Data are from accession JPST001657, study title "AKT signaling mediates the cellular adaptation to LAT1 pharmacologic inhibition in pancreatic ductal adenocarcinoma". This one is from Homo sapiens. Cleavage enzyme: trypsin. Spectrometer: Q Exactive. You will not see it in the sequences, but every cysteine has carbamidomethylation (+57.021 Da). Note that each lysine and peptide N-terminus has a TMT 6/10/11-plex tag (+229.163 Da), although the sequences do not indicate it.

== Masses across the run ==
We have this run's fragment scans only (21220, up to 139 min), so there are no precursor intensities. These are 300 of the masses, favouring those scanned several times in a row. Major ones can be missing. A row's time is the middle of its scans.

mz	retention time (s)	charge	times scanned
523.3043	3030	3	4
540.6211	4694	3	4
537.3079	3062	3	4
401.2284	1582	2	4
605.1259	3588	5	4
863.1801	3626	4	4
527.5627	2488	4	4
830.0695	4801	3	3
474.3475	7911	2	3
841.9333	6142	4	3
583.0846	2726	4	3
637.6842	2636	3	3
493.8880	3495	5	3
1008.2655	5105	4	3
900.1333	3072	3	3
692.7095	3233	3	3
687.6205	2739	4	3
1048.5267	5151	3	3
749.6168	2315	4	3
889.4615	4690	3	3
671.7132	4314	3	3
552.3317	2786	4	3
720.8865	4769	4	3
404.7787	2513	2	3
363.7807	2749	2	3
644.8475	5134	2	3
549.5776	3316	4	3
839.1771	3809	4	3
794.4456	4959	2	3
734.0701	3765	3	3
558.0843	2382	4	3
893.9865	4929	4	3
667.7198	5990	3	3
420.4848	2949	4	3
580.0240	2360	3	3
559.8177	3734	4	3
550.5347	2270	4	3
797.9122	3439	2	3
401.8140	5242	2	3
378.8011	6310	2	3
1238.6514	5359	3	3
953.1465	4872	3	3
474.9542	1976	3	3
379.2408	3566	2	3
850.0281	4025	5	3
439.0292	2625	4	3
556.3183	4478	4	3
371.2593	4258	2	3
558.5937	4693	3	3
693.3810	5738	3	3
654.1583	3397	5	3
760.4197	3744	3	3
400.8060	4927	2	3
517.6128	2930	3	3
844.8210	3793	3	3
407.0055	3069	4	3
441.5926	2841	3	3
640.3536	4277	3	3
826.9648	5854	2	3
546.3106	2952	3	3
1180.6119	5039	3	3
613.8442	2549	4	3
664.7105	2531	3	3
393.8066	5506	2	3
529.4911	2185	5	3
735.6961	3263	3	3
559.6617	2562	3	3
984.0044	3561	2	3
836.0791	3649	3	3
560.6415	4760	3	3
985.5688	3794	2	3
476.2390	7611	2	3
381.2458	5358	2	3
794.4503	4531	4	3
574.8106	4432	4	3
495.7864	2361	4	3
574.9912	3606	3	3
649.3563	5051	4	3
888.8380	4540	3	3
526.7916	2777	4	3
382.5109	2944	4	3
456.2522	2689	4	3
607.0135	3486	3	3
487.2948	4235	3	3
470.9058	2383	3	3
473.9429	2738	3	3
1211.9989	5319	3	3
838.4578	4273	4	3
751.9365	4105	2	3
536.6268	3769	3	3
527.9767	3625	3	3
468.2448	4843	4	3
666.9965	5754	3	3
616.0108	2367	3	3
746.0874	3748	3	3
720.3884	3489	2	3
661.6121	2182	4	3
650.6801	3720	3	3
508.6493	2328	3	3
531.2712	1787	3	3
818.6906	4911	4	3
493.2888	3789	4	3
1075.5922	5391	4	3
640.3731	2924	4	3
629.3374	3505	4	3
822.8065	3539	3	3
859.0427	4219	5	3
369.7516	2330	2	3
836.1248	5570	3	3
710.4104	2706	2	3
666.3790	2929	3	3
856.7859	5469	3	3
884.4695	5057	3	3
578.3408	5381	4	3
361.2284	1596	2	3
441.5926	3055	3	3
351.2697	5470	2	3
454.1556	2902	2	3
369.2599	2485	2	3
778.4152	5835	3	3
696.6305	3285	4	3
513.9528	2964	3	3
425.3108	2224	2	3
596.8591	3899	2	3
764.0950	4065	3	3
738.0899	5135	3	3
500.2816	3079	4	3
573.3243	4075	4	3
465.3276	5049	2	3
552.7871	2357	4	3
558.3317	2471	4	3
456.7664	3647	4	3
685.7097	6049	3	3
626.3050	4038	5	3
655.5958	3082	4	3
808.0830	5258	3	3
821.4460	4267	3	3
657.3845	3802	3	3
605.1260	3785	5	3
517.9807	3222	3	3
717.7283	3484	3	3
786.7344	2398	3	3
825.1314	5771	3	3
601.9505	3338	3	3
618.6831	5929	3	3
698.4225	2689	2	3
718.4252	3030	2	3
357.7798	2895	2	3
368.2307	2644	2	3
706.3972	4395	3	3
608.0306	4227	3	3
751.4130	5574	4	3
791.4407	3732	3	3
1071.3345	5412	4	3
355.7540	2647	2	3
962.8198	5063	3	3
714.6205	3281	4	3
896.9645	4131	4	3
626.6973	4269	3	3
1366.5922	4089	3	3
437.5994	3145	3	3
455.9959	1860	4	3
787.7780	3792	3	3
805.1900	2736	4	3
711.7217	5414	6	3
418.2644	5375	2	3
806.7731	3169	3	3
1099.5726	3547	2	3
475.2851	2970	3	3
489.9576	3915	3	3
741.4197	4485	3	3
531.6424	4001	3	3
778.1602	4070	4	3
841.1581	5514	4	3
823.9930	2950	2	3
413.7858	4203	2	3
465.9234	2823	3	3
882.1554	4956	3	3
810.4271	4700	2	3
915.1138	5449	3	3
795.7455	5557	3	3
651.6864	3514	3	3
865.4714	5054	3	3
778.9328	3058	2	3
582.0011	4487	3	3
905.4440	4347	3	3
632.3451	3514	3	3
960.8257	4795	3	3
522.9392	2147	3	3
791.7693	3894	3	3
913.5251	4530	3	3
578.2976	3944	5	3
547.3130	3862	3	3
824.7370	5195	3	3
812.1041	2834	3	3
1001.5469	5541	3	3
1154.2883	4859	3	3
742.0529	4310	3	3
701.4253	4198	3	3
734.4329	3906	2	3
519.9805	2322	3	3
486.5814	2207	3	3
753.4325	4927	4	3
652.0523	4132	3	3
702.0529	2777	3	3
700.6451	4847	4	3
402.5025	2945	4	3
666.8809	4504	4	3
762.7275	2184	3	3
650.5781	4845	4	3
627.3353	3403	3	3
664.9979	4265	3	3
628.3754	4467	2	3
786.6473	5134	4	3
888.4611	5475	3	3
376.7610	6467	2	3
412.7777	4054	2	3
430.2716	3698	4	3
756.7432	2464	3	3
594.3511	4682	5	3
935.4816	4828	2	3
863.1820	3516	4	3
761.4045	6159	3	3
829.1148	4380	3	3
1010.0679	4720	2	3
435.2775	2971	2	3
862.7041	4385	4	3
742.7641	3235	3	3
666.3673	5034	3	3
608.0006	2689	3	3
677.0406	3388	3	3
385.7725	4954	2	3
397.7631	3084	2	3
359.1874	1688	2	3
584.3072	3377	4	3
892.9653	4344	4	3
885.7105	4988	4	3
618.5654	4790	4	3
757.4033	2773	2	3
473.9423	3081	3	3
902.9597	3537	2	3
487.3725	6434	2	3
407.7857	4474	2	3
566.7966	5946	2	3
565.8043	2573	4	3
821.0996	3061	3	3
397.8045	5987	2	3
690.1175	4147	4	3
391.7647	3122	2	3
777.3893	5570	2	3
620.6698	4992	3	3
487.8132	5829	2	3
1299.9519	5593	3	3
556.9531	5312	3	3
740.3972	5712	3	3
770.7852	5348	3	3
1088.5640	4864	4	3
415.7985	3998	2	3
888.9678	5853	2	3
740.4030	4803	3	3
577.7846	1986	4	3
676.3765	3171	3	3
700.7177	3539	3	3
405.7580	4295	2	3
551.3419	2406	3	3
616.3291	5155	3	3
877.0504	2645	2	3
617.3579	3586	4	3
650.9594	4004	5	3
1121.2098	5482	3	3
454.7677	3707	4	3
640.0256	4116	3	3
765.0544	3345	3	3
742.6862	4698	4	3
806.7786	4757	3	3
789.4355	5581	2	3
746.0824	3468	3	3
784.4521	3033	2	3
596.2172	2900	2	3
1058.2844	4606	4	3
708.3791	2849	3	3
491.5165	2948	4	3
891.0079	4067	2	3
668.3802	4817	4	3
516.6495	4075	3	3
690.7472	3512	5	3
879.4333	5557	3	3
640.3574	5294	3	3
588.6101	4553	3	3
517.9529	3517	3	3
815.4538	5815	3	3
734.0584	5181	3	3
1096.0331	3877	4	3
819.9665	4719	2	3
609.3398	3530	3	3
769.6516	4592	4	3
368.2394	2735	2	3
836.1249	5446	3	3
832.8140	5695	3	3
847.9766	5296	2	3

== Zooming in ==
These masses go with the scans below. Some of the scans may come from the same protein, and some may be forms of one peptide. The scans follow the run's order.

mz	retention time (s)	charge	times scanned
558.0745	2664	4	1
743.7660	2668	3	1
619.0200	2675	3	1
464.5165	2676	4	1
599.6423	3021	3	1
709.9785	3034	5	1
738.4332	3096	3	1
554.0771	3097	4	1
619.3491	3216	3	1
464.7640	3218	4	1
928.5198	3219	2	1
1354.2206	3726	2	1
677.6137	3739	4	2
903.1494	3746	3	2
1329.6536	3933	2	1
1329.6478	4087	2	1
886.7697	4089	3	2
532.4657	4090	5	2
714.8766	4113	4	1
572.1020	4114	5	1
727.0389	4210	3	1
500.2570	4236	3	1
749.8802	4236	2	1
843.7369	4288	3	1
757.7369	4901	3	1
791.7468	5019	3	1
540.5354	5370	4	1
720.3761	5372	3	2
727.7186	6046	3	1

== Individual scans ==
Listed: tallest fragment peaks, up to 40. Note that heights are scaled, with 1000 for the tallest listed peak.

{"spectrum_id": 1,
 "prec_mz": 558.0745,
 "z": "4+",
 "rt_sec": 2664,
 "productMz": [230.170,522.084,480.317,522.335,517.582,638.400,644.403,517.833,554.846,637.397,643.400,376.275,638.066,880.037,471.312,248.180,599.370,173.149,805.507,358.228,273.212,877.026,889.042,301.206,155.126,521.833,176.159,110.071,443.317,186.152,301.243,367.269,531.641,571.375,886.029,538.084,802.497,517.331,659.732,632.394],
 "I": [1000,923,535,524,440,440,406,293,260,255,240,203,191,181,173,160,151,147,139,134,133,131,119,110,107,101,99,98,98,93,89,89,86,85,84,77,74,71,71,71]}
Rank 1: AGLQM[+15.9949]KS[+79.9663]PEKK (near certain)
Protein: Pygopus homolog 2 (PYGO2, Q9BRQ0)
Marked peaks:
y1 376.275
y2++ 367.269
y4++ 480.317
b1 301.206
b2 358.228
b3 471.312
b4 599.370
a1 273.212
a3 443.317
a4 571.375
whole tag 230.170

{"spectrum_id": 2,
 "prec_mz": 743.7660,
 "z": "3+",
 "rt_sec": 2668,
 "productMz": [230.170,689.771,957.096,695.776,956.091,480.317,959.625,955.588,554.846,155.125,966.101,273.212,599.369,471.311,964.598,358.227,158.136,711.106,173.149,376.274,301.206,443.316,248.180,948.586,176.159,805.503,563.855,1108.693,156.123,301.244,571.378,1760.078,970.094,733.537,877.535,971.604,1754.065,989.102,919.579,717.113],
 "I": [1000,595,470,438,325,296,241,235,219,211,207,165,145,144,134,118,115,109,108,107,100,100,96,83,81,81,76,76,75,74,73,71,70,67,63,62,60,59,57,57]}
Same neutral mass as scan 1, in a different charge state and at about the same time. Shared peaks include scan 1's b1, b2, b3, b4, y1 and y4++.
Rank 1: AGLQM[+15.9949]KS[+79.9663]PEKK (near certain)
Protein: Pygopus homolog 2 (PYGO2, Q9BRQ0)
Marked peaks:
y1 376.274
y2 733.537
y4 959.625
y4++ 480.317
b1 301.206
b2 358.227
b3 471.311
b4 599.369
a1 273.212
a3 443.316
a4 571.378
p-H3PO4+++ 711.106
whole tag 230.170

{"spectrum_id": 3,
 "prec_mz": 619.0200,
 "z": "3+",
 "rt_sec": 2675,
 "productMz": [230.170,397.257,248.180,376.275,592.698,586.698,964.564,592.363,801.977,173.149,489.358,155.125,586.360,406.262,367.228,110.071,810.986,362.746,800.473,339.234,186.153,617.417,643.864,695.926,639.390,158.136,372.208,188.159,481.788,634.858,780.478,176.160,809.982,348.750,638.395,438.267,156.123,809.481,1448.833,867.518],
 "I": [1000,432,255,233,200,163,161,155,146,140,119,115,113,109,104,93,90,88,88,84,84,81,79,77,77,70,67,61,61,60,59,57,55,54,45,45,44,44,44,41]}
Rank 1: HKS[+79.9663]PSYQIK (near certain)
Protein: Anaphase-promoting complex subunit 1 (ANAPC1, Q9H1A4)
Marked peaks:
y1 376.275
y2 489.358
y3 617.417
y4 780.478
y5 867.518
y6 964.564
b1 367.228
b2++ 362.746
y8-H3PO4++ 695.926
b3-H3PO4++ 397.257
b7-H3PO4++ 634.858
a1 339.234
p-H3PO4+++ 586.360
H immonium 110.071
whole tag 230.170
p-H3PO4+++ iso1 586.698

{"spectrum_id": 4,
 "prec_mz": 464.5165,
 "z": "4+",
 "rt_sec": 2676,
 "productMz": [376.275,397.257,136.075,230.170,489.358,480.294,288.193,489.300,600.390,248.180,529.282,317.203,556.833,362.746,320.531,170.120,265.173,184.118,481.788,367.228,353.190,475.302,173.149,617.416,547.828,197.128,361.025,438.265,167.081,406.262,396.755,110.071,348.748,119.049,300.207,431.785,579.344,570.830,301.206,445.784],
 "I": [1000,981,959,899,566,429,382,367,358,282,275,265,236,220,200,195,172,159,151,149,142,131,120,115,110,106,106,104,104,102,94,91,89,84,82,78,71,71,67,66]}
The same neutral mass as scan 3, in a different charge state and at about the same time. The peaks in common include that scan's b1, b2++, y1, y2 and y3.
Rank 1: HKS[+79.9663]PSYQIK (very likely)
Protein: Anaphase-promoting complex subunit 1 (ANAPC1, Q9H1A4)
Marked peaks:
y1 376.275
y2 489.358
y3 617.416
b1 367.228
b1++ 184.118
b2++ 362.746
y3-NH3 600.390
b3-H3PO4++ 397.257
b4-H3PO4++ 445.784
b5-H3PO4++ 489.300
b5-H2O++ 529.282
b6-H3PO4++ 570.830
H immonium 110.071
Y immonium 136.075
whole tag 230.170

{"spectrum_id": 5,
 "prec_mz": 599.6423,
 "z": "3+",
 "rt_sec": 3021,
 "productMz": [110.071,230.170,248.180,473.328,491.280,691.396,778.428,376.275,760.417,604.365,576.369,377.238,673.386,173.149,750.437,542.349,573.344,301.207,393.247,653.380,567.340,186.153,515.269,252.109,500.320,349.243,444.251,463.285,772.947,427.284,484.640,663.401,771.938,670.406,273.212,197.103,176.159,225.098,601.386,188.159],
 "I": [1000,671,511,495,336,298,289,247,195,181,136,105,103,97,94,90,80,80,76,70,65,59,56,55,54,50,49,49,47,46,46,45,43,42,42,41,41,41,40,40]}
Rank 1: FNISSHNQS[+79.9663]PK (near certain)
Protein: Anaphase-promoting complex subunit 1 (ANAPC1, Q9H1A4)
Marked peaks:
y1 376.275
y2 473.328
b1 377.238
b2 491.280
b3 604.365
b4 691.396
b5 778.428
b7++ 515.269
y3-H3PO4 542.349
y4-H3PO4 670.406
b4-H2O 673.386
b5-H2O 760.417
a1 349.243
a2 463.285
a3 576.369
a4 663.401
a5 750.437
internal SH-CO 197.103
internal SH 225.098
internal HN 252.109
H immonium 110.071
whole tag 230.170

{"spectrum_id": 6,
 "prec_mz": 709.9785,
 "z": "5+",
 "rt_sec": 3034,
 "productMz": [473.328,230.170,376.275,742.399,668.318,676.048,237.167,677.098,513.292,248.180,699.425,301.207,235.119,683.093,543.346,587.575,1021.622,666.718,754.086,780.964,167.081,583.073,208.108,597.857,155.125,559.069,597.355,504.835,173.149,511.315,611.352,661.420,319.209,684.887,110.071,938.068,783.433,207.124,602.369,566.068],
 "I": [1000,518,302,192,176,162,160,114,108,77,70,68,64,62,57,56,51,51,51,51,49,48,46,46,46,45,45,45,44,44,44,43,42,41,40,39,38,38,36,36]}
Rank 1: EGHDKPVFN[+0.9840]GAGKPHS[+79.9663]STSSPSVPK as its M+1 isotope (likely) / EGHDKPVFNGAGKPHSSTSS[+79.9663]PSVPK as its M+2 isotope (long shot)
Protein: Protein SPT2 homolog (SPTY2D1, Q68D10), if the peptide is right
Marked peaks (top candidate):
y1 376.275
y2 473.328
y2++ 237.167
b4 668.318
b5++ 513.292
b7++ 611.352
b8++ 684.887
b9++ 742.399
b13+++ 676.048
b15+++ 754.086
internal PH-CO 207.124
internal PH 235.119
internal GAGK 543.346
H immonium 110.071
whole tag 230.170

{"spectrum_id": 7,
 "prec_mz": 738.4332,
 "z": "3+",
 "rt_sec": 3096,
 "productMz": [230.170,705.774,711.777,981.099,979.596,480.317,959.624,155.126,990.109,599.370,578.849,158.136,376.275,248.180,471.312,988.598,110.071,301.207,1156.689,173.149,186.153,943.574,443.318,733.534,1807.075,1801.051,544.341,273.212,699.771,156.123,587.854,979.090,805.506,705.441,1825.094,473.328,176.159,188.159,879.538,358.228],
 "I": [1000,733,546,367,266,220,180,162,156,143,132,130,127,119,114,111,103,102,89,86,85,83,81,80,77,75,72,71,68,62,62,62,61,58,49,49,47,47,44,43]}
Compared with scan 1, the neutral mass is about 15.99 Da lighter. Shared peaks include that scan's b1, b2, b3, b4, y1 and y4++.
Rank 1: AGLQMKS[+79.9663]PEKK (near certain)
Protein: Pygopus homolog 2 (PYGO2, Q9BRQ0)
Marked peaks:
y1 376.275
y2 733.534
y4 959.624
y4++ 480.317
b1 301.207
b2 358.228
b3 471.312
b4 599.370
b6++ 544.341
b7-H3PO4 1156.689
b7-H3PO4++ 578.849
a1 273.212
a3 443.318
p-H3PO4+++ 705.774
whole tag 230.170

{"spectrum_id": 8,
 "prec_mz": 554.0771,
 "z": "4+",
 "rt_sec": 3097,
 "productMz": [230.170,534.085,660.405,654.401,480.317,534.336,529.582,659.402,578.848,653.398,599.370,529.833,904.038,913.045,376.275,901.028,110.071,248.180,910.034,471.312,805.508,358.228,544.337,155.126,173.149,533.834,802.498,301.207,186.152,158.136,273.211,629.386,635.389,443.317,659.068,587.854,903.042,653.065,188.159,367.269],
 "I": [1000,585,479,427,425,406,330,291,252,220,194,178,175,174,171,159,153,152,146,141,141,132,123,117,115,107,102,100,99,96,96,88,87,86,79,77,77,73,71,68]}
Same neutral mass as scan 7, in a different charge state and at about the same time. The peaks in common include scan 7's b1, b2, b3, b4, b6++, y1 and y4++.
Rank 1: AGLQMKS[+79.9663]PEKK (near certain)
Protein: Pygopus homolog 2 (PYGO2, Q9BRQ0)
Marked peaks:
y1 376.275
y2++ 367.269
y4++ 480.317
b1 301.207
b2 358.228
b3 471.312
b4 599.370
b6++ 544.337
b7-H3PO4++ 578.848
a1 273.211
a3 443.317
p-H3PO4++++ 529.582
whole tag 230.170
p-H3PO4++++ iso1 529.833

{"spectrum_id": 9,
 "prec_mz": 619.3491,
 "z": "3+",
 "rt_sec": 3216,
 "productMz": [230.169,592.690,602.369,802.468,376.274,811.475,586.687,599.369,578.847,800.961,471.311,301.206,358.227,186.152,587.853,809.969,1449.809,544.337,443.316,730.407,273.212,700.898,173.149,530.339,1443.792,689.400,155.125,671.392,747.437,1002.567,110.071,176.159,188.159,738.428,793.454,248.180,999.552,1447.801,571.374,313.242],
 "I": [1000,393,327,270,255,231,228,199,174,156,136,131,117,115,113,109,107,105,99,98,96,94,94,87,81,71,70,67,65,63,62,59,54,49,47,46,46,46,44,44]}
Relative to scan 7, this peptide measures about 357.25 Da lighter. The peaks in common include scan 7's b1, b2, b3, b4, b6++ and y1. Moved by the same mass: scan 7's y4 to 602.369 (y3 here).
Rank 1: AGLQMKS[+79.9663]PEK (near certain)
Protein: Pygopus homolog 2 (PYGO2, Q9BRQ0)
Marked peaks:
y1 376.274
y3 602.369
b1 301.206
b2 358.227
b3 471.311
b4 599.369
b5 730.407
b6++ 544.337
y4-H3PO4 671.392
b7-H3PO4++ 578.847
a1 273.212
a3 443.316
a4 571.374
p-H3PO4+++ 586.687
whole tag 230.169

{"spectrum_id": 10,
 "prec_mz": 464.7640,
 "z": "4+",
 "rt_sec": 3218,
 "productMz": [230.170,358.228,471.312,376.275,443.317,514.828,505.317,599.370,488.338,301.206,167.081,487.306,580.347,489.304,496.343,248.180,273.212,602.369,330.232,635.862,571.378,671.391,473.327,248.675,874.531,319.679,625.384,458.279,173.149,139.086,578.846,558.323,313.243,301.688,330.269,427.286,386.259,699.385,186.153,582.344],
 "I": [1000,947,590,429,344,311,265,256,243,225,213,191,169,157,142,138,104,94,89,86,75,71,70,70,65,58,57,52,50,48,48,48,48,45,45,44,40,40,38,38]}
The same neutral mass as scan 9, at another charge and at about the same time. The peaks in common include that scan's b1, b2, b3, b4, y1 and y3.
Rank 1: AGLQMKS[+79.9663]PEK (near certain)
Protein: Pygopus homolog 2 (PYGO2, Q9BRQ0)
Marked peaks:
y1 376.275
y2 505.317
y3 602.369
y3++ 301.688
b1 301.206
b2 358.228
b3 471.312
b4 599.370
y2-H2O 487.306
y4-H3PO4 671.391
y5-H3PO4++ 514.828
y6-H3PO4++ 580.347
b4-NH3 582.344
b7-H3PO4++ 578.846
a1 273.212
a2 330.232
a3 443.317
a4 571.378
internal MK 489.304
whole tag 230.170

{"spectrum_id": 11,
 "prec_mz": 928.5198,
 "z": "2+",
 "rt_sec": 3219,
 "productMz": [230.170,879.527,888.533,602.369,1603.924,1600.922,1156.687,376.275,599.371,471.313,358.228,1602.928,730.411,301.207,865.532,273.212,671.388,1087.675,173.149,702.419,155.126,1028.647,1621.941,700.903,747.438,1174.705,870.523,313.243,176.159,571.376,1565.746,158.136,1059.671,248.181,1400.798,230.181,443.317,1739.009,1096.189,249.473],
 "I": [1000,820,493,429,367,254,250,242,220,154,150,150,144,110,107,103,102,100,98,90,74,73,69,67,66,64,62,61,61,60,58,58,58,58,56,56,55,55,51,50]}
The same neutral mass as scan 9, at another charge and at about the same time. Shared peaks include that scan's b1, b2, b3, b4, b5, y1 and y3.
Rank 1: AGLQMKS[+79.9663]PEK (near certain)
Protein: Pygopus homolog 2 (PYGO2, Q9BRQ0)
Marked peaks:
y1 376.275
y3 602.369
b1 301.207
b2 358.228
b3 471.313
b4 599.371
b5 730.411
b6 1087.675
y4-H3PO4 671.388
y5-H3PO4 1028.647
b7-H3PO4 1156.687
a1 273.212
a3 443.317
a4 571.376
a5 702.419
a6 1059.671
p-H3PO4++ 879.527
whole tag 230.170

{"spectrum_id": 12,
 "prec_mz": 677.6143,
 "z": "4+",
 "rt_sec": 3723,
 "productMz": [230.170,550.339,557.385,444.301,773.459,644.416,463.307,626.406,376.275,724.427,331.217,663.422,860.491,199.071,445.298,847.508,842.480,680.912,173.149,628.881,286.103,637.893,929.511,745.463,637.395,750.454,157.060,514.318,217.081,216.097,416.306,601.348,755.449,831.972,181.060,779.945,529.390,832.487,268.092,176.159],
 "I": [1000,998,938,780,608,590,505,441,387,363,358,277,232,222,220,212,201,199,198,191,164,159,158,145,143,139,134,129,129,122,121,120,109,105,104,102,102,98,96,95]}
Rank 1: TLLSESSSQSSKS[+79.9663]PSLSSK (very likely)
Protein: Ubiquitin carboxyl-terminal hydrolase 24 (USP24, Q9UPU5)
Marked peaks:
y1 376.275
y2 463.307
y3 550.339
y4 663.422
y5 750.454
y6 847.508
b1 331.217
b2 444.301
b3 557.385
b4 644.416
b5 773.459
b6 860.491
y2-H2O 445.298
y8-H3PO4++ 637.395
y9-H3PO4++ 680.912
y10-H3PO4++ 724.427
y12-H3PO4++ 831.972
b4-H2O 626.406
b5-H2O 755.449
b6-H2O 842.480
b7-H2O 929.511
a2 416.306
a3 529.390
a5 745.463
internal SE-H2O 199.071
internal SQ 216.097
internal SE 217.081
whole tag 230.170
y8-H3PO4++ iso1 637.893

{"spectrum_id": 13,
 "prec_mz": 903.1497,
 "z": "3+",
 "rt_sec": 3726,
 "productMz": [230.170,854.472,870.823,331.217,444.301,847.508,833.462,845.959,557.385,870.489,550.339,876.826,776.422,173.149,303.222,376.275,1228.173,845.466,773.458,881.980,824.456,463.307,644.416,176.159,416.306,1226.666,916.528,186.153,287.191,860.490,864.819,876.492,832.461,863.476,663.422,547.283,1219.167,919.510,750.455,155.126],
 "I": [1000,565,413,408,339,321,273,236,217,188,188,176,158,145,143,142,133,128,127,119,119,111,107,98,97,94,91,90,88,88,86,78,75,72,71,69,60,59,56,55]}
Same neutral mass as scan 12, in a different charge state and at about the same time. Recurring here: scan 12's b5, b6, y1, y2, y3, y4, y5 and y6.
Rank 1: TLLSESSSQSSKS[+79.9663]PSLSSK (likely) / TLLSESS[+79.9663]SQSSKSPSLSSK (long shot) / TLLSESSS[+79.9663]QSSKSPSLSSK (long shot)
Protein: Ubiquitin carboxyl-terminal hydrolase 24 (USP24, Q9UPU5)
Marked peaks (top candidate):
y1 376.275
y2 463.307
y3 550.339
y4 663.422
y5 750.455
y6 847.508
b1 331.217
b2 444.301
b3 557.385
b4 644.416
b5 773.458
b6 860.490
y7-H3PO4 916.528
b13-H3PO4++ 881.980
a1 303.222
a2 416.306
p-H3PO4+++ 870.489
whole tag 230.170
p-H3PO4+++ iso1 870.823

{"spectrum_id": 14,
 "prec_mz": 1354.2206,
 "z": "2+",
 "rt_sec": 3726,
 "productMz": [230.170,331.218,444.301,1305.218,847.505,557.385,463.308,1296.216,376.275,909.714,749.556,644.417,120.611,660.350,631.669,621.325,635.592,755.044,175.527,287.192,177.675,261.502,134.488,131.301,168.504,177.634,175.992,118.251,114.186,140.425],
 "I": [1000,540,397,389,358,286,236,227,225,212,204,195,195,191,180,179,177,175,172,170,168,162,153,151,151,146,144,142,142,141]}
Same neutral mass as scan 12, at another charge and at about the same time. Shared peaks include that scan's b1, b2, b3, b4, y1, y2 and y6.
Rank 1: TLLSESSSQSSKS[+79.9663]PSLSSK (toss-up) / TLLSES[+79.9663]SSQSSKSPSLSSK (long shot) / TLLSESSSQSS[+79.9663]KSPSLSSK (long shot) / TLLSESSSQS[+79.9663]SKSPSLSSK (long shot)
Protein: Ubiquitin carboxyl-terminal hydrolase 24 (USP24, Q9UPU5), if the peptide is right
Marked peaks (top candidate):
y1 376.275
y2 463.308
y6 847.505
b1 331.218
b2 444.301
b3 557.385
b4 644.417
whole tag 230.170

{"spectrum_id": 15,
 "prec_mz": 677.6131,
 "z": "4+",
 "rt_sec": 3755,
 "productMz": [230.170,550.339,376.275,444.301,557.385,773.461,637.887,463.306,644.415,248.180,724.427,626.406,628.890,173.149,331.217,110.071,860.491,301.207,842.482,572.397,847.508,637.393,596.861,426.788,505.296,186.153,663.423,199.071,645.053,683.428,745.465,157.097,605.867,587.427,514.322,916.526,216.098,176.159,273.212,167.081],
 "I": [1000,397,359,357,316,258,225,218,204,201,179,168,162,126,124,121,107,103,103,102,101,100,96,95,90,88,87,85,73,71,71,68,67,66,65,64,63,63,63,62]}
Same precursor as scan 12. Shared peaks include that scan's b4, b5, b6, y1, y2, y3, y4 and y6.
Rank 1: TLLSESSSQSSKS[+79.9663]PSLSSK (very likely)
Protein: Ubiquitin carboxyl-terminal hydrolase 24 (USP24, Q9UPU5)
Marked peaks:
y1 376.275
y2 463.306
y3 550.339
y4 663.423
y6 847.508
b1 331.217
b2 444.301
b3 557.385
b4 644.415
b5 773.461
b6 860.491
y7-H3PO4 916.526
y8-H3PO4++ 637.393
y10-H3PO4++ 724.427
b4-H2O 626.406
b6-H2O 842.482
a5 745.465
internal SQ 216.098
whole tag 230.170

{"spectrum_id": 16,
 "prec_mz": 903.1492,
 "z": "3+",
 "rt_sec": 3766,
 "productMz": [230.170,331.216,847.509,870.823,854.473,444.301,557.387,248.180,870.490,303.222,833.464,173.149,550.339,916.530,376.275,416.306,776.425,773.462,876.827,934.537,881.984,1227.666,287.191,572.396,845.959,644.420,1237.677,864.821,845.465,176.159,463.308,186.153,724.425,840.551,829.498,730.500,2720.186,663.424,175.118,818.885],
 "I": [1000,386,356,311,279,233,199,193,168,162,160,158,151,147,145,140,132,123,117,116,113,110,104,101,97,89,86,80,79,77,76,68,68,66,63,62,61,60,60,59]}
Rank 1: TLLSESSSQSSKS[+79.9663]PSLSSK (toss-up) / TLLSESSSQSS[+79.9663]KSPSLSSK (long shot) / TLLSESSSQS[+79.9663]SKSPSLSSK (long shot) / TLLSES[+79.9663]SSQSSKSPSLSSK (long shot)
Protein: Ubiquitin carboxyl-terminal hydrolase 24 (USP24, Q9UPU5)
Marked peaks (top candidate):
y1 376.275
y2 463.308
y3 550.339
y4 663.424
y6 847.509
b1 331.216
b2 444.301
b3 557.387
b4 644.420
b5 773.462
y6-H2O 829.498
y7-H3PO4 916.530
y10-H3PO4++ 724.425
b13-H3PO4++ 881.984
a1 303.222
a2 416.306
p-H3PO4+++ 870.490
whole tag 230.170
p-H3PO4+++ iso1 870.823

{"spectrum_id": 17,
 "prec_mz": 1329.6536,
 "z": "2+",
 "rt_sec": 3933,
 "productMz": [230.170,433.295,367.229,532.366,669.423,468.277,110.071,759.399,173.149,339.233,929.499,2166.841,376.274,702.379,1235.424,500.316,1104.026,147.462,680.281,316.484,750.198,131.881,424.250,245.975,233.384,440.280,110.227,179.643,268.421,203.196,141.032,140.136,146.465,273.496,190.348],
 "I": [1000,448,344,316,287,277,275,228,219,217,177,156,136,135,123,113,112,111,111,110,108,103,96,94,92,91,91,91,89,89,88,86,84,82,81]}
Rank 1: HTFSGVASVES[+79.9663]SSGEAFHVGK (long shot) / HTFSGVAS[+79.9663]VESSSGEAFHVGK (long shot) / HTFSGVASVESSS[+79.9663]GEAFHVGK (long shot) / HTFSGVASVESS[+79.9663]SGEAFHVGK (long shot)
Protein: Alpha-2-HS-glycoprotein (AHSG, P12763, Bos taurus), a common contaminant
Marked peaks (top candidate):
y1 376.274
y2 433.295
y3 532.366
y4 669.423
b1 367.229
b2 468.277
b4 702.379
b5 759.399
b7 929.499
a1 339.233
a2 440.280
H immonium 110.071
whole tag 230.170

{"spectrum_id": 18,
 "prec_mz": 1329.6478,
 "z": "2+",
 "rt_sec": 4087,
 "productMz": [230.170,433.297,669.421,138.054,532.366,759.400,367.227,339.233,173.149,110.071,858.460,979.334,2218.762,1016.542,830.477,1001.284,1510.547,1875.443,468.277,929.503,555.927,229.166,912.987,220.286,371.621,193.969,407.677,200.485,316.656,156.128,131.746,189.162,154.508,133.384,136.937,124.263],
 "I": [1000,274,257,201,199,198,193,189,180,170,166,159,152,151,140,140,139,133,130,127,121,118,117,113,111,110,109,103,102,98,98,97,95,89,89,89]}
Rank 1: HTFSGVASVES[+79.9663]SSGEAFHVGK (long shot) / HTFSGVASVESSS[+79.9663]GEAFHVGK (long shot) / HTFSGVASVESS[+79.9663]SGEAFHVGK (long shot) / HTFSGVAS[+79.9663]VESSSGEAFHVGK (long shot)
Protein: Alpha-2-HS-glycoprotein (AHSG, P12763, Bos taurus), a common contaminant
Marked peaks (top candidate):
y2 433.297
y3 532.366
y4 669.421
b1 367.227
b2 468.277
b5 759.400
b6 858.460
b7 929.503
b8 1016.542
a1 339.233
a6 830.477
H immonium 110.071
whole tag 230.170

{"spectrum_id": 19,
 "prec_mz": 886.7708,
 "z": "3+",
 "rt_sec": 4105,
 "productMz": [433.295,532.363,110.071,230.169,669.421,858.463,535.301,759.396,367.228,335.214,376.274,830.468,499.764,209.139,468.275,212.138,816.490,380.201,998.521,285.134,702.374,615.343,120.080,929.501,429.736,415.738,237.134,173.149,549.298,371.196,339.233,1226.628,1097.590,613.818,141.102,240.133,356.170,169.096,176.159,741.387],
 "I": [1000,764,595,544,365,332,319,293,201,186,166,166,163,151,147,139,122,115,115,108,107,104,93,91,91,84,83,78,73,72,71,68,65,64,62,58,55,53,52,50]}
Rank 1: HTFSGVAS[+79.9663]VESSSGEAFHVGK (near certain)
Protein: Alpha-2-HS-glycoprotein (AHSG, P12763, Bos taurus), a common contaminant
Marked peaks:
y1 376.274
y2 433.295
y3 532.363
y4 669.421
y4++ 335.214
y5 816.490
b1 367.228
b2 468.275
b3 615.343
b4 702.374
b5 759.396
b5++ 380.201
b6 858.463
b6++ 429.736
b7 929.501
b5-H2O 741.387
b5-H2O++ 371.196
b8-H3PO4 998.521
b8-H3PO4++ 499.764
b9-H3PO4 1097.590
b9-H3PO4++ 549.298
b10-H3PO4 1226.628
b10-H3PO4++ 613.818
a1 339.233
a6 830.468
internal HV-CO 209.139
internal HV 237.134
internal FH 285.134
internal AFH 356.170
H immonium 110.071
F immonium 120.080
whole tag 230.169

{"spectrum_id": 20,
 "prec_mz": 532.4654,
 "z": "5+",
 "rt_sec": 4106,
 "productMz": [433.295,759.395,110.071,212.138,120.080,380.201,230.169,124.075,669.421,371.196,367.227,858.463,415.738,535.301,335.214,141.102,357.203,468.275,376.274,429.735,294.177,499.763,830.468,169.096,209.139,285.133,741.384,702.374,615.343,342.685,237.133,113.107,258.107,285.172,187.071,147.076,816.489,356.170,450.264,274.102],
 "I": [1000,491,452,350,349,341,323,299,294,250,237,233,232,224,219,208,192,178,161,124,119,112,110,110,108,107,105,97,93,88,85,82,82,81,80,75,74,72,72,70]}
The same neutral mass as scan 19, at another charge and at about the same time. Shared peaks include that scan's b5++, b6, b6++, y1, y2, y4, y4++ and y5.
Rank 1: HTFSGVAS[+79.9663]VESSSGEAFHVGK (likely) / HTFSGVASVES[+79.9663]SSGEAFHVGK (long shot) / HTFSGVASVESS[+79.9663]SGEAFHVGK (long shot) / HTFSGVASVESSS[+79.9663]GEAFHVGK (long shot)
Protein: Alpha-2-HS-glycoprotein (AHSG, P12763, Bos taurus), a common contaminant
Marked peaks (top candidate):
y1 376.274
y2 433.295
y4 669.421
y4++ 335.214
y5 816.489
b1 367.227
b2 468.275
b3 615.343
b4 702.374
b5 759.395
b5++ 380.201
b6 858.463
b6++ 429.735
b2-H2O 450.264
b4-H2O++ 342.685
b5-H2O 741.384
b5-H2O++ 371.196
b8-H3PO4++ 499.763
a6 830.468
internal GE 187.071
internal HV-CO 209.139
internal HV 237.133
internal GEA 258.107
internal SGE 274.102
internal FH 285.133
internal AFH 356.170
H immonium 110.071
F immonium 120.080
whole tag 230.169

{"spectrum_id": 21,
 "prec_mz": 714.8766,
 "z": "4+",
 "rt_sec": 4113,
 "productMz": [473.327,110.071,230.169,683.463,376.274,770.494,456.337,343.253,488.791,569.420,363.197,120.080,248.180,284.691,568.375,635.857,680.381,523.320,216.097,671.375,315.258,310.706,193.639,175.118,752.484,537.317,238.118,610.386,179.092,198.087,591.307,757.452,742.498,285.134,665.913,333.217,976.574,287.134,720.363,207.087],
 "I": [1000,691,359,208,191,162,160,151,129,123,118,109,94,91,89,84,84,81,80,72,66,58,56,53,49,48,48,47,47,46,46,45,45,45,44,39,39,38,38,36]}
Rank 1: IILNSHS[+79.9663]PAGSAAISQQDFHPK (near certain)
Protein: Ubiquitin carboxyl-terminal hydrolase 24 (USP24, Q9UPU5)
Marked peaks:
y1 376.274
y2 473.327
y3 610.386
y4 757.452
b1 343.253
b2 456.337
b3 569.420
b4 683.463
b5 770.494
b5-H2O 752.484
b7-H3PO4 976.574
b7-H3PO4++ 488.791
b8-H3PO4++ 537.317
b12-H3PO4++ 680.381
b12-H2O++ 720.363
a1 315.258
a5 742.498
internal SQ-H2O 198.087
internal SQ 216.097
internal FH 285.134
internal AGSA 287.134
H immonium 110.071
F immonium 120.080
whole tag 230.169

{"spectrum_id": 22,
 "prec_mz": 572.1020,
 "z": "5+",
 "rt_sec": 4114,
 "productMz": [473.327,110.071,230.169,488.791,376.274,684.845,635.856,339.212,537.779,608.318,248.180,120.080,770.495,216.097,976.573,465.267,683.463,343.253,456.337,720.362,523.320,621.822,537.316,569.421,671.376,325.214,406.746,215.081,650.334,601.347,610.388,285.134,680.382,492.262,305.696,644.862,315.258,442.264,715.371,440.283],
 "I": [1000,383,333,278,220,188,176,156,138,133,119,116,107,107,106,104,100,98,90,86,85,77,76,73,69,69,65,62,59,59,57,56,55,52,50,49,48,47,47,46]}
Same neutral mass as scan 21, at another charge and at about the same time. The peaks in common include that scan's b1, b2, b3, b4, b5, y1, y2 and y3.
Rank 1: IILNSHS[+79.9663]PAGSAAISQQDFHPK (very likely)
Protein: Ubiquitin carboxyl-terminal hydrolase 24 (USP24, Q9UPU5)
Marked peaks:
y1 376.274
y2 473.327
y3 610.388
y3++ 305.696
y8++ 608.318
b1 343.253
b2 456.337
b3 569.421
b4 683.463
b5 770.495
b7++ 537.779
b9++ 621.822
b10++ 650.334
y6-NH3++ 492.262
b7-H3PO4 976.573
b7-H3PO4++ 488.791
b8-H3PO4++ 537.316
b10-H3PO4++ 601.347
b11-H3PO4++ 644.862
b11-H2O++ 684.845
b12-H3PO4++ 680.382
b12-H2O++ 720.362
a1 315.258
internal SQ 216.097
internal FH 285.134
H immonium 110.071
F immonium 120.080
whole tag 230.169

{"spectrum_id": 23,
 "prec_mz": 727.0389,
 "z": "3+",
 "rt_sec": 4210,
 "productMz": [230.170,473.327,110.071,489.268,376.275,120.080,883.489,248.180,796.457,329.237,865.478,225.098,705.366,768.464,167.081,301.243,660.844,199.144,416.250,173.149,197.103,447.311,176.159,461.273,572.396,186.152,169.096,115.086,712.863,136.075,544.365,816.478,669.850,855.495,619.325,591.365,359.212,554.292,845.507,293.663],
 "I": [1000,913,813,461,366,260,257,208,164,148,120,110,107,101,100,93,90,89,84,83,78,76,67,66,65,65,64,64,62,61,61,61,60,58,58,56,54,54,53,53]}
Rank 1: VCPPLSHSES[+79.9663]FGVPK (very likely)
Protein: Diacylglycerol kinase delta (DGKD, Q16760)
Marked peaks:
y1 376.275
y2 473.327
y3 572.396
b1 329.237
b2 489.268
b5 796.457
b6 883.489
b8++ 554.292
y6-H3PO4 845.507
b6-H2O 865.478
a1 301.243
a2 461.273
a5 768.464
a6 855.495
internal SH-CO 197.103
internal SH 225.098
H immonium 110.071
F immonium 120.080
whole tag 230.170

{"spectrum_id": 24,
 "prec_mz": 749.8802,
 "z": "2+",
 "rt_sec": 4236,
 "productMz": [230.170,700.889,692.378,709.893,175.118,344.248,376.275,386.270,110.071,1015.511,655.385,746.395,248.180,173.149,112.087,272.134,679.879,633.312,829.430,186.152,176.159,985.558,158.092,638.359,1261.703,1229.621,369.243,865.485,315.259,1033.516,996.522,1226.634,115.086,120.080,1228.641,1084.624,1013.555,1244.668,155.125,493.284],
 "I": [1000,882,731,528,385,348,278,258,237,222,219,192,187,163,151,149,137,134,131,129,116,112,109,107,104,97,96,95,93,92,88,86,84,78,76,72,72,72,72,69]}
Rank 1: RWT[+79.9663]LGGMVNR (near certain)
Protein: SH3 and PX domain-containing protein 2A (SH3PXD2A, Q5TCZ1)
Marked peaks:
y1 175.118
y6 633.312
y7 746.395
b1 386.270
y1-NH3 158.092
y2-NH3 272.134
y8-H3PO4 829.430
y9-H3PO4 1015.511
b3-H3PO4 655.385
b7-H3PO4 1013.555
p-H3PO4++ 700.889
R-NH3 immonium 112.087
whole tag 230.170

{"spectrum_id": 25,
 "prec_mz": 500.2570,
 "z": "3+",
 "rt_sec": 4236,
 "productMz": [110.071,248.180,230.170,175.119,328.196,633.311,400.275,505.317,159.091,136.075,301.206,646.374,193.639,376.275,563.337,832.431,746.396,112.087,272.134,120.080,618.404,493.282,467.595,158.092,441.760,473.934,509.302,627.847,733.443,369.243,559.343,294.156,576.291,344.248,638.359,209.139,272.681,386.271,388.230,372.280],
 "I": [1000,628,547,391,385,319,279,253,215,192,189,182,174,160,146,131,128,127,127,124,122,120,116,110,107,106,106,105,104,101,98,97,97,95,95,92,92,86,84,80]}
The same neutral mass as scan 24, in a different charge state and at about the same time. Recurring here: that scan's b1, y1, y6 and y7.
Rank 1: RWT[+79.9663]LGGMVNR (near certain)
Protein: SH3 and PX domain-containing protein 2A (SH3PXD2A, Q5TCZ1)
Marked peaks:
y1 175.119
y3 388.230
y5 576.291
y6 633.311
y7 746.396
b1 386.271
b1++ 193.639
y1-NH3 158.092
y2-NH3 272.134
b3-H3PO4++ 328.196
b6-H3PO4++ 441.760
p-H3PO4+++ 467.595
R-NH3 immonium 112.087
W immonium 159.091
whole tag 230.170

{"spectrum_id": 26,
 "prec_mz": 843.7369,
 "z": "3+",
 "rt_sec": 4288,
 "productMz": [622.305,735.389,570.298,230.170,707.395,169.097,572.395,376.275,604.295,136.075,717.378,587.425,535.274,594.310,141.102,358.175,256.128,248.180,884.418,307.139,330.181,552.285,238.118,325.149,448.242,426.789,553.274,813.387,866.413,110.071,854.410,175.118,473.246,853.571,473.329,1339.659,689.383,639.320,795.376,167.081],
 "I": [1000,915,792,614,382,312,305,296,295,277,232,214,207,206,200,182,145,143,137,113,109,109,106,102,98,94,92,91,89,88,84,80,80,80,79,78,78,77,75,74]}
Rank 1: SMSSIPPYPASSLASSS[+79.9663]PPGSGR (very likely) / SMSSIPPYPASSLASS[+79.9663]SPPGSGR (long shot)
Protein: Liprin-alpha-1 (PPFIA1, Q13136)
Marked peaks (top candidate):
y1 175.118
y5 473.246
y6 570.298
b2 448.242
b3 535.274
b4 622.305
b5 735.389
y6-H2O 552.285
y6-NH3 553.274
y7-H3PO4 639.320
y9-H3PO4 813.387
y10-H3PO4 884.418
y15-H3PO4 1339.659
b4-H2O 604.295
b5-H2O 717.378
a4 594.310
a5 707.395
internal PA-CO 141.102
internal PA 169.097
internal PAS-H2O 238.118
internal PAS 256.128
internal PPY 358.175
Y immonium 136.075
whole tag 230.170

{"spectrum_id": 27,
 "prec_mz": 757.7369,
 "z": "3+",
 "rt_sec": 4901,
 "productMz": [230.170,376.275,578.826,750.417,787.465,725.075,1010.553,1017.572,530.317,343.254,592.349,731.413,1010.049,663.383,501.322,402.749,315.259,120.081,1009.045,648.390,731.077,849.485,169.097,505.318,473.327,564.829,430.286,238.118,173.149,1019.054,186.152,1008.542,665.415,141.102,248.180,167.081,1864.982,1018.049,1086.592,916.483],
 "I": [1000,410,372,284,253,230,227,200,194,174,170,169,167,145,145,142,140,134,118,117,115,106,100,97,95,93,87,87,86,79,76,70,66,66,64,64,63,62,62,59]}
Rank 1: LSAFRPWS[+79.9663]PAVSASEK (near certain)
Protein: Ski oncogene (SKI, P12755)
Marked peaks:
y1 376.275
y2 505.318
y3 592.349
y4 663.383
y5 750.417
y6 849.485
y8 1017.572
b1 343.254
b2 430.286
b3 501.322
b4 648.390
b5++ 402.749
y9-H3PO4 1086.592
b5-NH3 787.465
b8-H3PO4++ 578.826
a1 315.259
a3 473.327
p-H3PO4+++ 725.075
internal PA-CO 141.102
internal PA 169.097
F immonium 120.081
whole tag 230.170

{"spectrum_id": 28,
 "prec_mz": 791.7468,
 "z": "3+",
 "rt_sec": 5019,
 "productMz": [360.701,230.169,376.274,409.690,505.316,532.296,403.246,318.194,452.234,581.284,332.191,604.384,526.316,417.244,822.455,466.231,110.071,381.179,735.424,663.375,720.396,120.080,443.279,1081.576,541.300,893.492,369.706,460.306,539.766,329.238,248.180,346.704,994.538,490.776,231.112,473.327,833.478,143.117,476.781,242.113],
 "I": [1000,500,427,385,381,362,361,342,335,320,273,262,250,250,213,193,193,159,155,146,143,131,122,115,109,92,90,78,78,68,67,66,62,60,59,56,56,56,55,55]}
Rank 1: VNT[+79.9663]HGIFTISTASMVEK (near certain)
Protein: Heat shock protein 105 kDa (HSPH1, Q92598)
Marked peaks:
y1 376.274
y2 505.316
y3 604.384
y4 735.424
y5 822.455
y6 893.492
y7 994.538
y8 1081.576
b1 329.238
b2 443.279
b4++ 381.179
b5++ 409.690
b6++ 466.231
b7++ 539.766
b3-H3PO4 526.316
b4-H3PO4 663.375
b4-H3PO4++ 332.191
b5-H3PO4 720.396
b5-H3PO4++ 360.701
b6-H3PO4 833.478
b6-H3PO4++ 417.244
b7-H3PO4++ 490.776
b8-H2O++ 581.284
H immonium 110.071
F immonium 120.080
whole tag 230.169

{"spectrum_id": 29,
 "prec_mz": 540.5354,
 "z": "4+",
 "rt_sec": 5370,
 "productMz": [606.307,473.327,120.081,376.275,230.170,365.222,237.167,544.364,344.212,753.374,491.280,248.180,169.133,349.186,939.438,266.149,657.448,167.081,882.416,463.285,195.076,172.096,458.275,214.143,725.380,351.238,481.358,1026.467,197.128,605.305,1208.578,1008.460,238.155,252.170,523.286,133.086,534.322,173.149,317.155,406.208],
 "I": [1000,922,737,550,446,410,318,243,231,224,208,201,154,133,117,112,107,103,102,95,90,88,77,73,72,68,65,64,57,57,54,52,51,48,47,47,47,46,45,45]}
Rank 1: NFDFEGSLS[+79.9663]PVIAPK (very likely)
Protein: Anaphase-promoting complex subunit 1 (ANAPC1, Q9H1A4)
Marked peaks:
y1 376.275
y2 473.327
y2++ 237.167
y3 544.364
y4 657.448
b1 344.212
b2 491.280
b3 606.307
b4 753.374
b5 882.416
b6 939.438
b7 1026.467
b7-H2O 1008.460
b9-H3PO4 1208.578
a2 463.285
a4 725.380
internal PV-CO 169.133
internal PV 197.128
F immonium 120.081
whole tag 230.170

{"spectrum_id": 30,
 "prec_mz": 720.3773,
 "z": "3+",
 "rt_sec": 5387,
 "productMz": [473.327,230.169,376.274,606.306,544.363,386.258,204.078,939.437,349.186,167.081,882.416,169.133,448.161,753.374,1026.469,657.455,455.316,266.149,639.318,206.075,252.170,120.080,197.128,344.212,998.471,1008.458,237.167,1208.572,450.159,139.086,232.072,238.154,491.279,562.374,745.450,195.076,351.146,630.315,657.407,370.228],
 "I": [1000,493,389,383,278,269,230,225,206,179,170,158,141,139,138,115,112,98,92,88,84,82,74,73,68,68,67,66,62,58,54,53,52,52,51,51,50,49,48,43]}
The same neutral mass as scan 29, in a different charge state and at about the same time. Recurring here: that scan's b4, b5, b6, b7, y1, y2, y2++ and y3.
Rank 1: NFDFEGSLS[+79.9663]PVIAPK (near certain)
Protein: Anaphase-promoting complex subunit 1 (ANAPC1, Q9H1A4)
Marked peaks:
y1 376.274
y2 473.327
y2++ 237.167
y3 544.363
b1 344.212
b2 491.279
b3 606.306
b4 753.374
b5 882.416
b6 939.437
b7 1026.469
y2-H2O 455.316
b7-H2O 1008.458
b9-H3PO4 1208.572
a7 998.471
internal PV-CO 169.133
internal PV 197.128
F immonium 120.080
whole tag 230.169

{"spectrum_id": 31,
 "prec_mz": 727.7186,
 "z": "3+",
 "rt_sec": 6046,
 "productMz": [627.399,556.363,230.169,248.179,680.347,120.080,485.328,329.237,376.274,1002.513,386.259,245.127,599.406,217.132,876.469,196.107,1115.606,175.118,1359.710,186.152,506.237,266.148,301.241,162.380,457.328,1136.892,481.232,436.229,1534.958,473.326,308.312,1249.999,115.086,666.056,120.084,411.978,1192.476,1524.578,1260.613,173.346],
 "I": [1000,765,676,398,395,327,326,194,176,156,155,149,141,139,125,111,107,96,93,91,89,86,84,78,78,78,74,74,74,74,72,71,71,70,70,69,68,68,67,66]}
Rank 1: VGVAAPPFLGS[+79.9663]PVPFGGFR (near certain)
Protein: Pygopus homolog 2 (PYGO2, Q9BRQ0)
Marked peaks:
y1 175.118
y4 436.229
y6 680.347
y8 876.469
b1 329.237
b2 386.259
b3 485.328
b4 556.363
b5 627.399
y10-H3PO4 1002.513
y13-H3PO4 1359.710
a1 301.241
a3 457.328
a5 599.406
internal PF-CO 217.132
internal PF 245.127
internal APP 266.148
internal PFGGF 506.237
F immonium 120.080
whole tag 230.169

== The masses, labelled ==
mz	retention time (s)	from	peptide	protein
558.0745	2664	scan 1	AGLQM[+15.9949]KS[+79.9663]PEKK	PYGO2
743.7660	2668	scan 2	AGLQM[+15.9949]KS[+79.9663]PEKK	PYGO2
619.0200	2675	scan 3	HKS[+79.9663]PSYQIK	ANAPC1
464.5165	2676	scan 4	HKS[+79.9663]PSYQIK	ANAPC1
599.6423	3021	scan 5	FNISSHNQS[+79.9663]PK	ANAPC1
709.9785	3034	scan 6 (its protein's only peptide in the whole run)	EGHDKPVFN[+0.9840]GAGKPHS[+79.9663]STSSPSVPK as its M+1 isotope (uncertain)	SPTY2D1, if the peptide is right (rests on one peptide)
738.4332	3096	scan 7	AGLQMKS[+79.9663]PEKK	PYGO2
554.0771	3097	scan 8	AGLQMKS[+79.9663]PEKK	PYGO2
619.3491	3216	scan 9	AGLQMKS[+79.9663]PEK	PYGO2
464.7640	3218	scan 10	AGLQMKS[+79.9663]PEK	PYGO2
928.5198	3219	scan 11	AGLQMKS[+79.9663]PEK	PYGO2
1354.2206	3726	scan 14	TLLSESSSQSSKS[+79.9663]PSLSSK (uncertain)	USP24, if the peptide is right
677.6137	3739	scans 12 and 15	TLLSESSSQSSKS[+79.9663]PSLSSK	USP24
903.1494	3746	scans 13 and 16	TLLSESSSQSSKS[+79.9663]PSLSSK (site uncertain)	USP24
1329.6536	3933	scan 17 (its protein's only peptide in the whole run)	HTFSGVASVES[+79.9663]SSGEAFHVGK (site uncertain)	AHSG of Bos taurus, a contaminant (rests on one peptide)
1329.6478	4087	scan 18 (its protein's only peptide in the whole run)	HTFSGVASVES[+79.9663]SSGEAFHVGK (site uncertain)	AHSG of Bos taurus, a contaminant (rests on one peptide)
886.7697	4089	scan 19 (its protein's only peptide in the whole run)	HTFSGVAS[+79.9663]VESSSGEAFHVGK	AHSG of Bos taurus, a contaminant (rests on one peptide)
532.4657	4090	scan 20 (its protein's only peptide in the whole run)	HTFSGVAS[+79.9663]VESSSGEAFHVGK (site uncertain)	AHSG of Bos taurus, a contaminant (rests on one peptide)
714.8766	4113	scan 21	IILNSHS[+79.9663]PAGSAAISQQDFHPK	USP24
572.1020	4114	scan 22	IILNSHS[+79.9663]PAGSAAISQQDFHPK	USP24
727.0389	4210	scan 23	VCPPLSHSES[+79.9663]FGVPK	DGKD
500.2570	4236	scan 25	RWT[+79.9663]LGGMVNR	SH3PXD2A
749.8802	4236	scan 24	RWT[+79.9663]LGGMVNR	SH3PXD2A
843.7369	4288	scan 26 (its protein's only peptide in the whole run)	SMSSIPPYPASSLASSS[+79.9663]PPGSGR (site uncertain)	PPFIA1 (rests on one peptide)
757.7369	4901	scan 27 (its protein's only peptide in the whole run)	LSAFRPWS[+79.9663]PAVSASEK	SKI (rests on one peptide)
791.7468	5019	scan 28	VNT[+79.9663]HGIFTISTASMVEK	HSPH1
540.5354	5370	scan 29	NFDFEGSLS[+79.9663]PVIAPK	ANAPC1
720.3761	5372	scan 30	NFDFEGSLS[+79.9663]PVIAPK	ANAPC1
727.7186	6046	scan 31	VGVAAPPFLGS[+79.9663]PVPFGGFR	PYGO2

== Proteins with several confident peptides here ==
- Scans 1, 2, 7, 8, 9, 10, 11 and 31: 3 peptides of Pygopus homolog 2 (PYGO2, Q9BRQ0). These scans cover residues 34-44 and 87-105 of its 406 residues.
- Scans 3, 4, 5, 29 and 30: 3 peptides of Anaphase-promoting complex subunit 1 (ANAPC1, Q9H1A4). These scans cover residues 369-379, 680-694 and 1345-1353 of its 1944 residues.
- Scans 12, 13, 15, 16, 21 and 22: 2 peptides of Ubiquitin carboxyl-terminal hydrolase 24 (USP24, Q9UPU5). These scans cover residues 1129-1147 and 1606-1627 of its 2620 residues. Scan 14 may belong here too.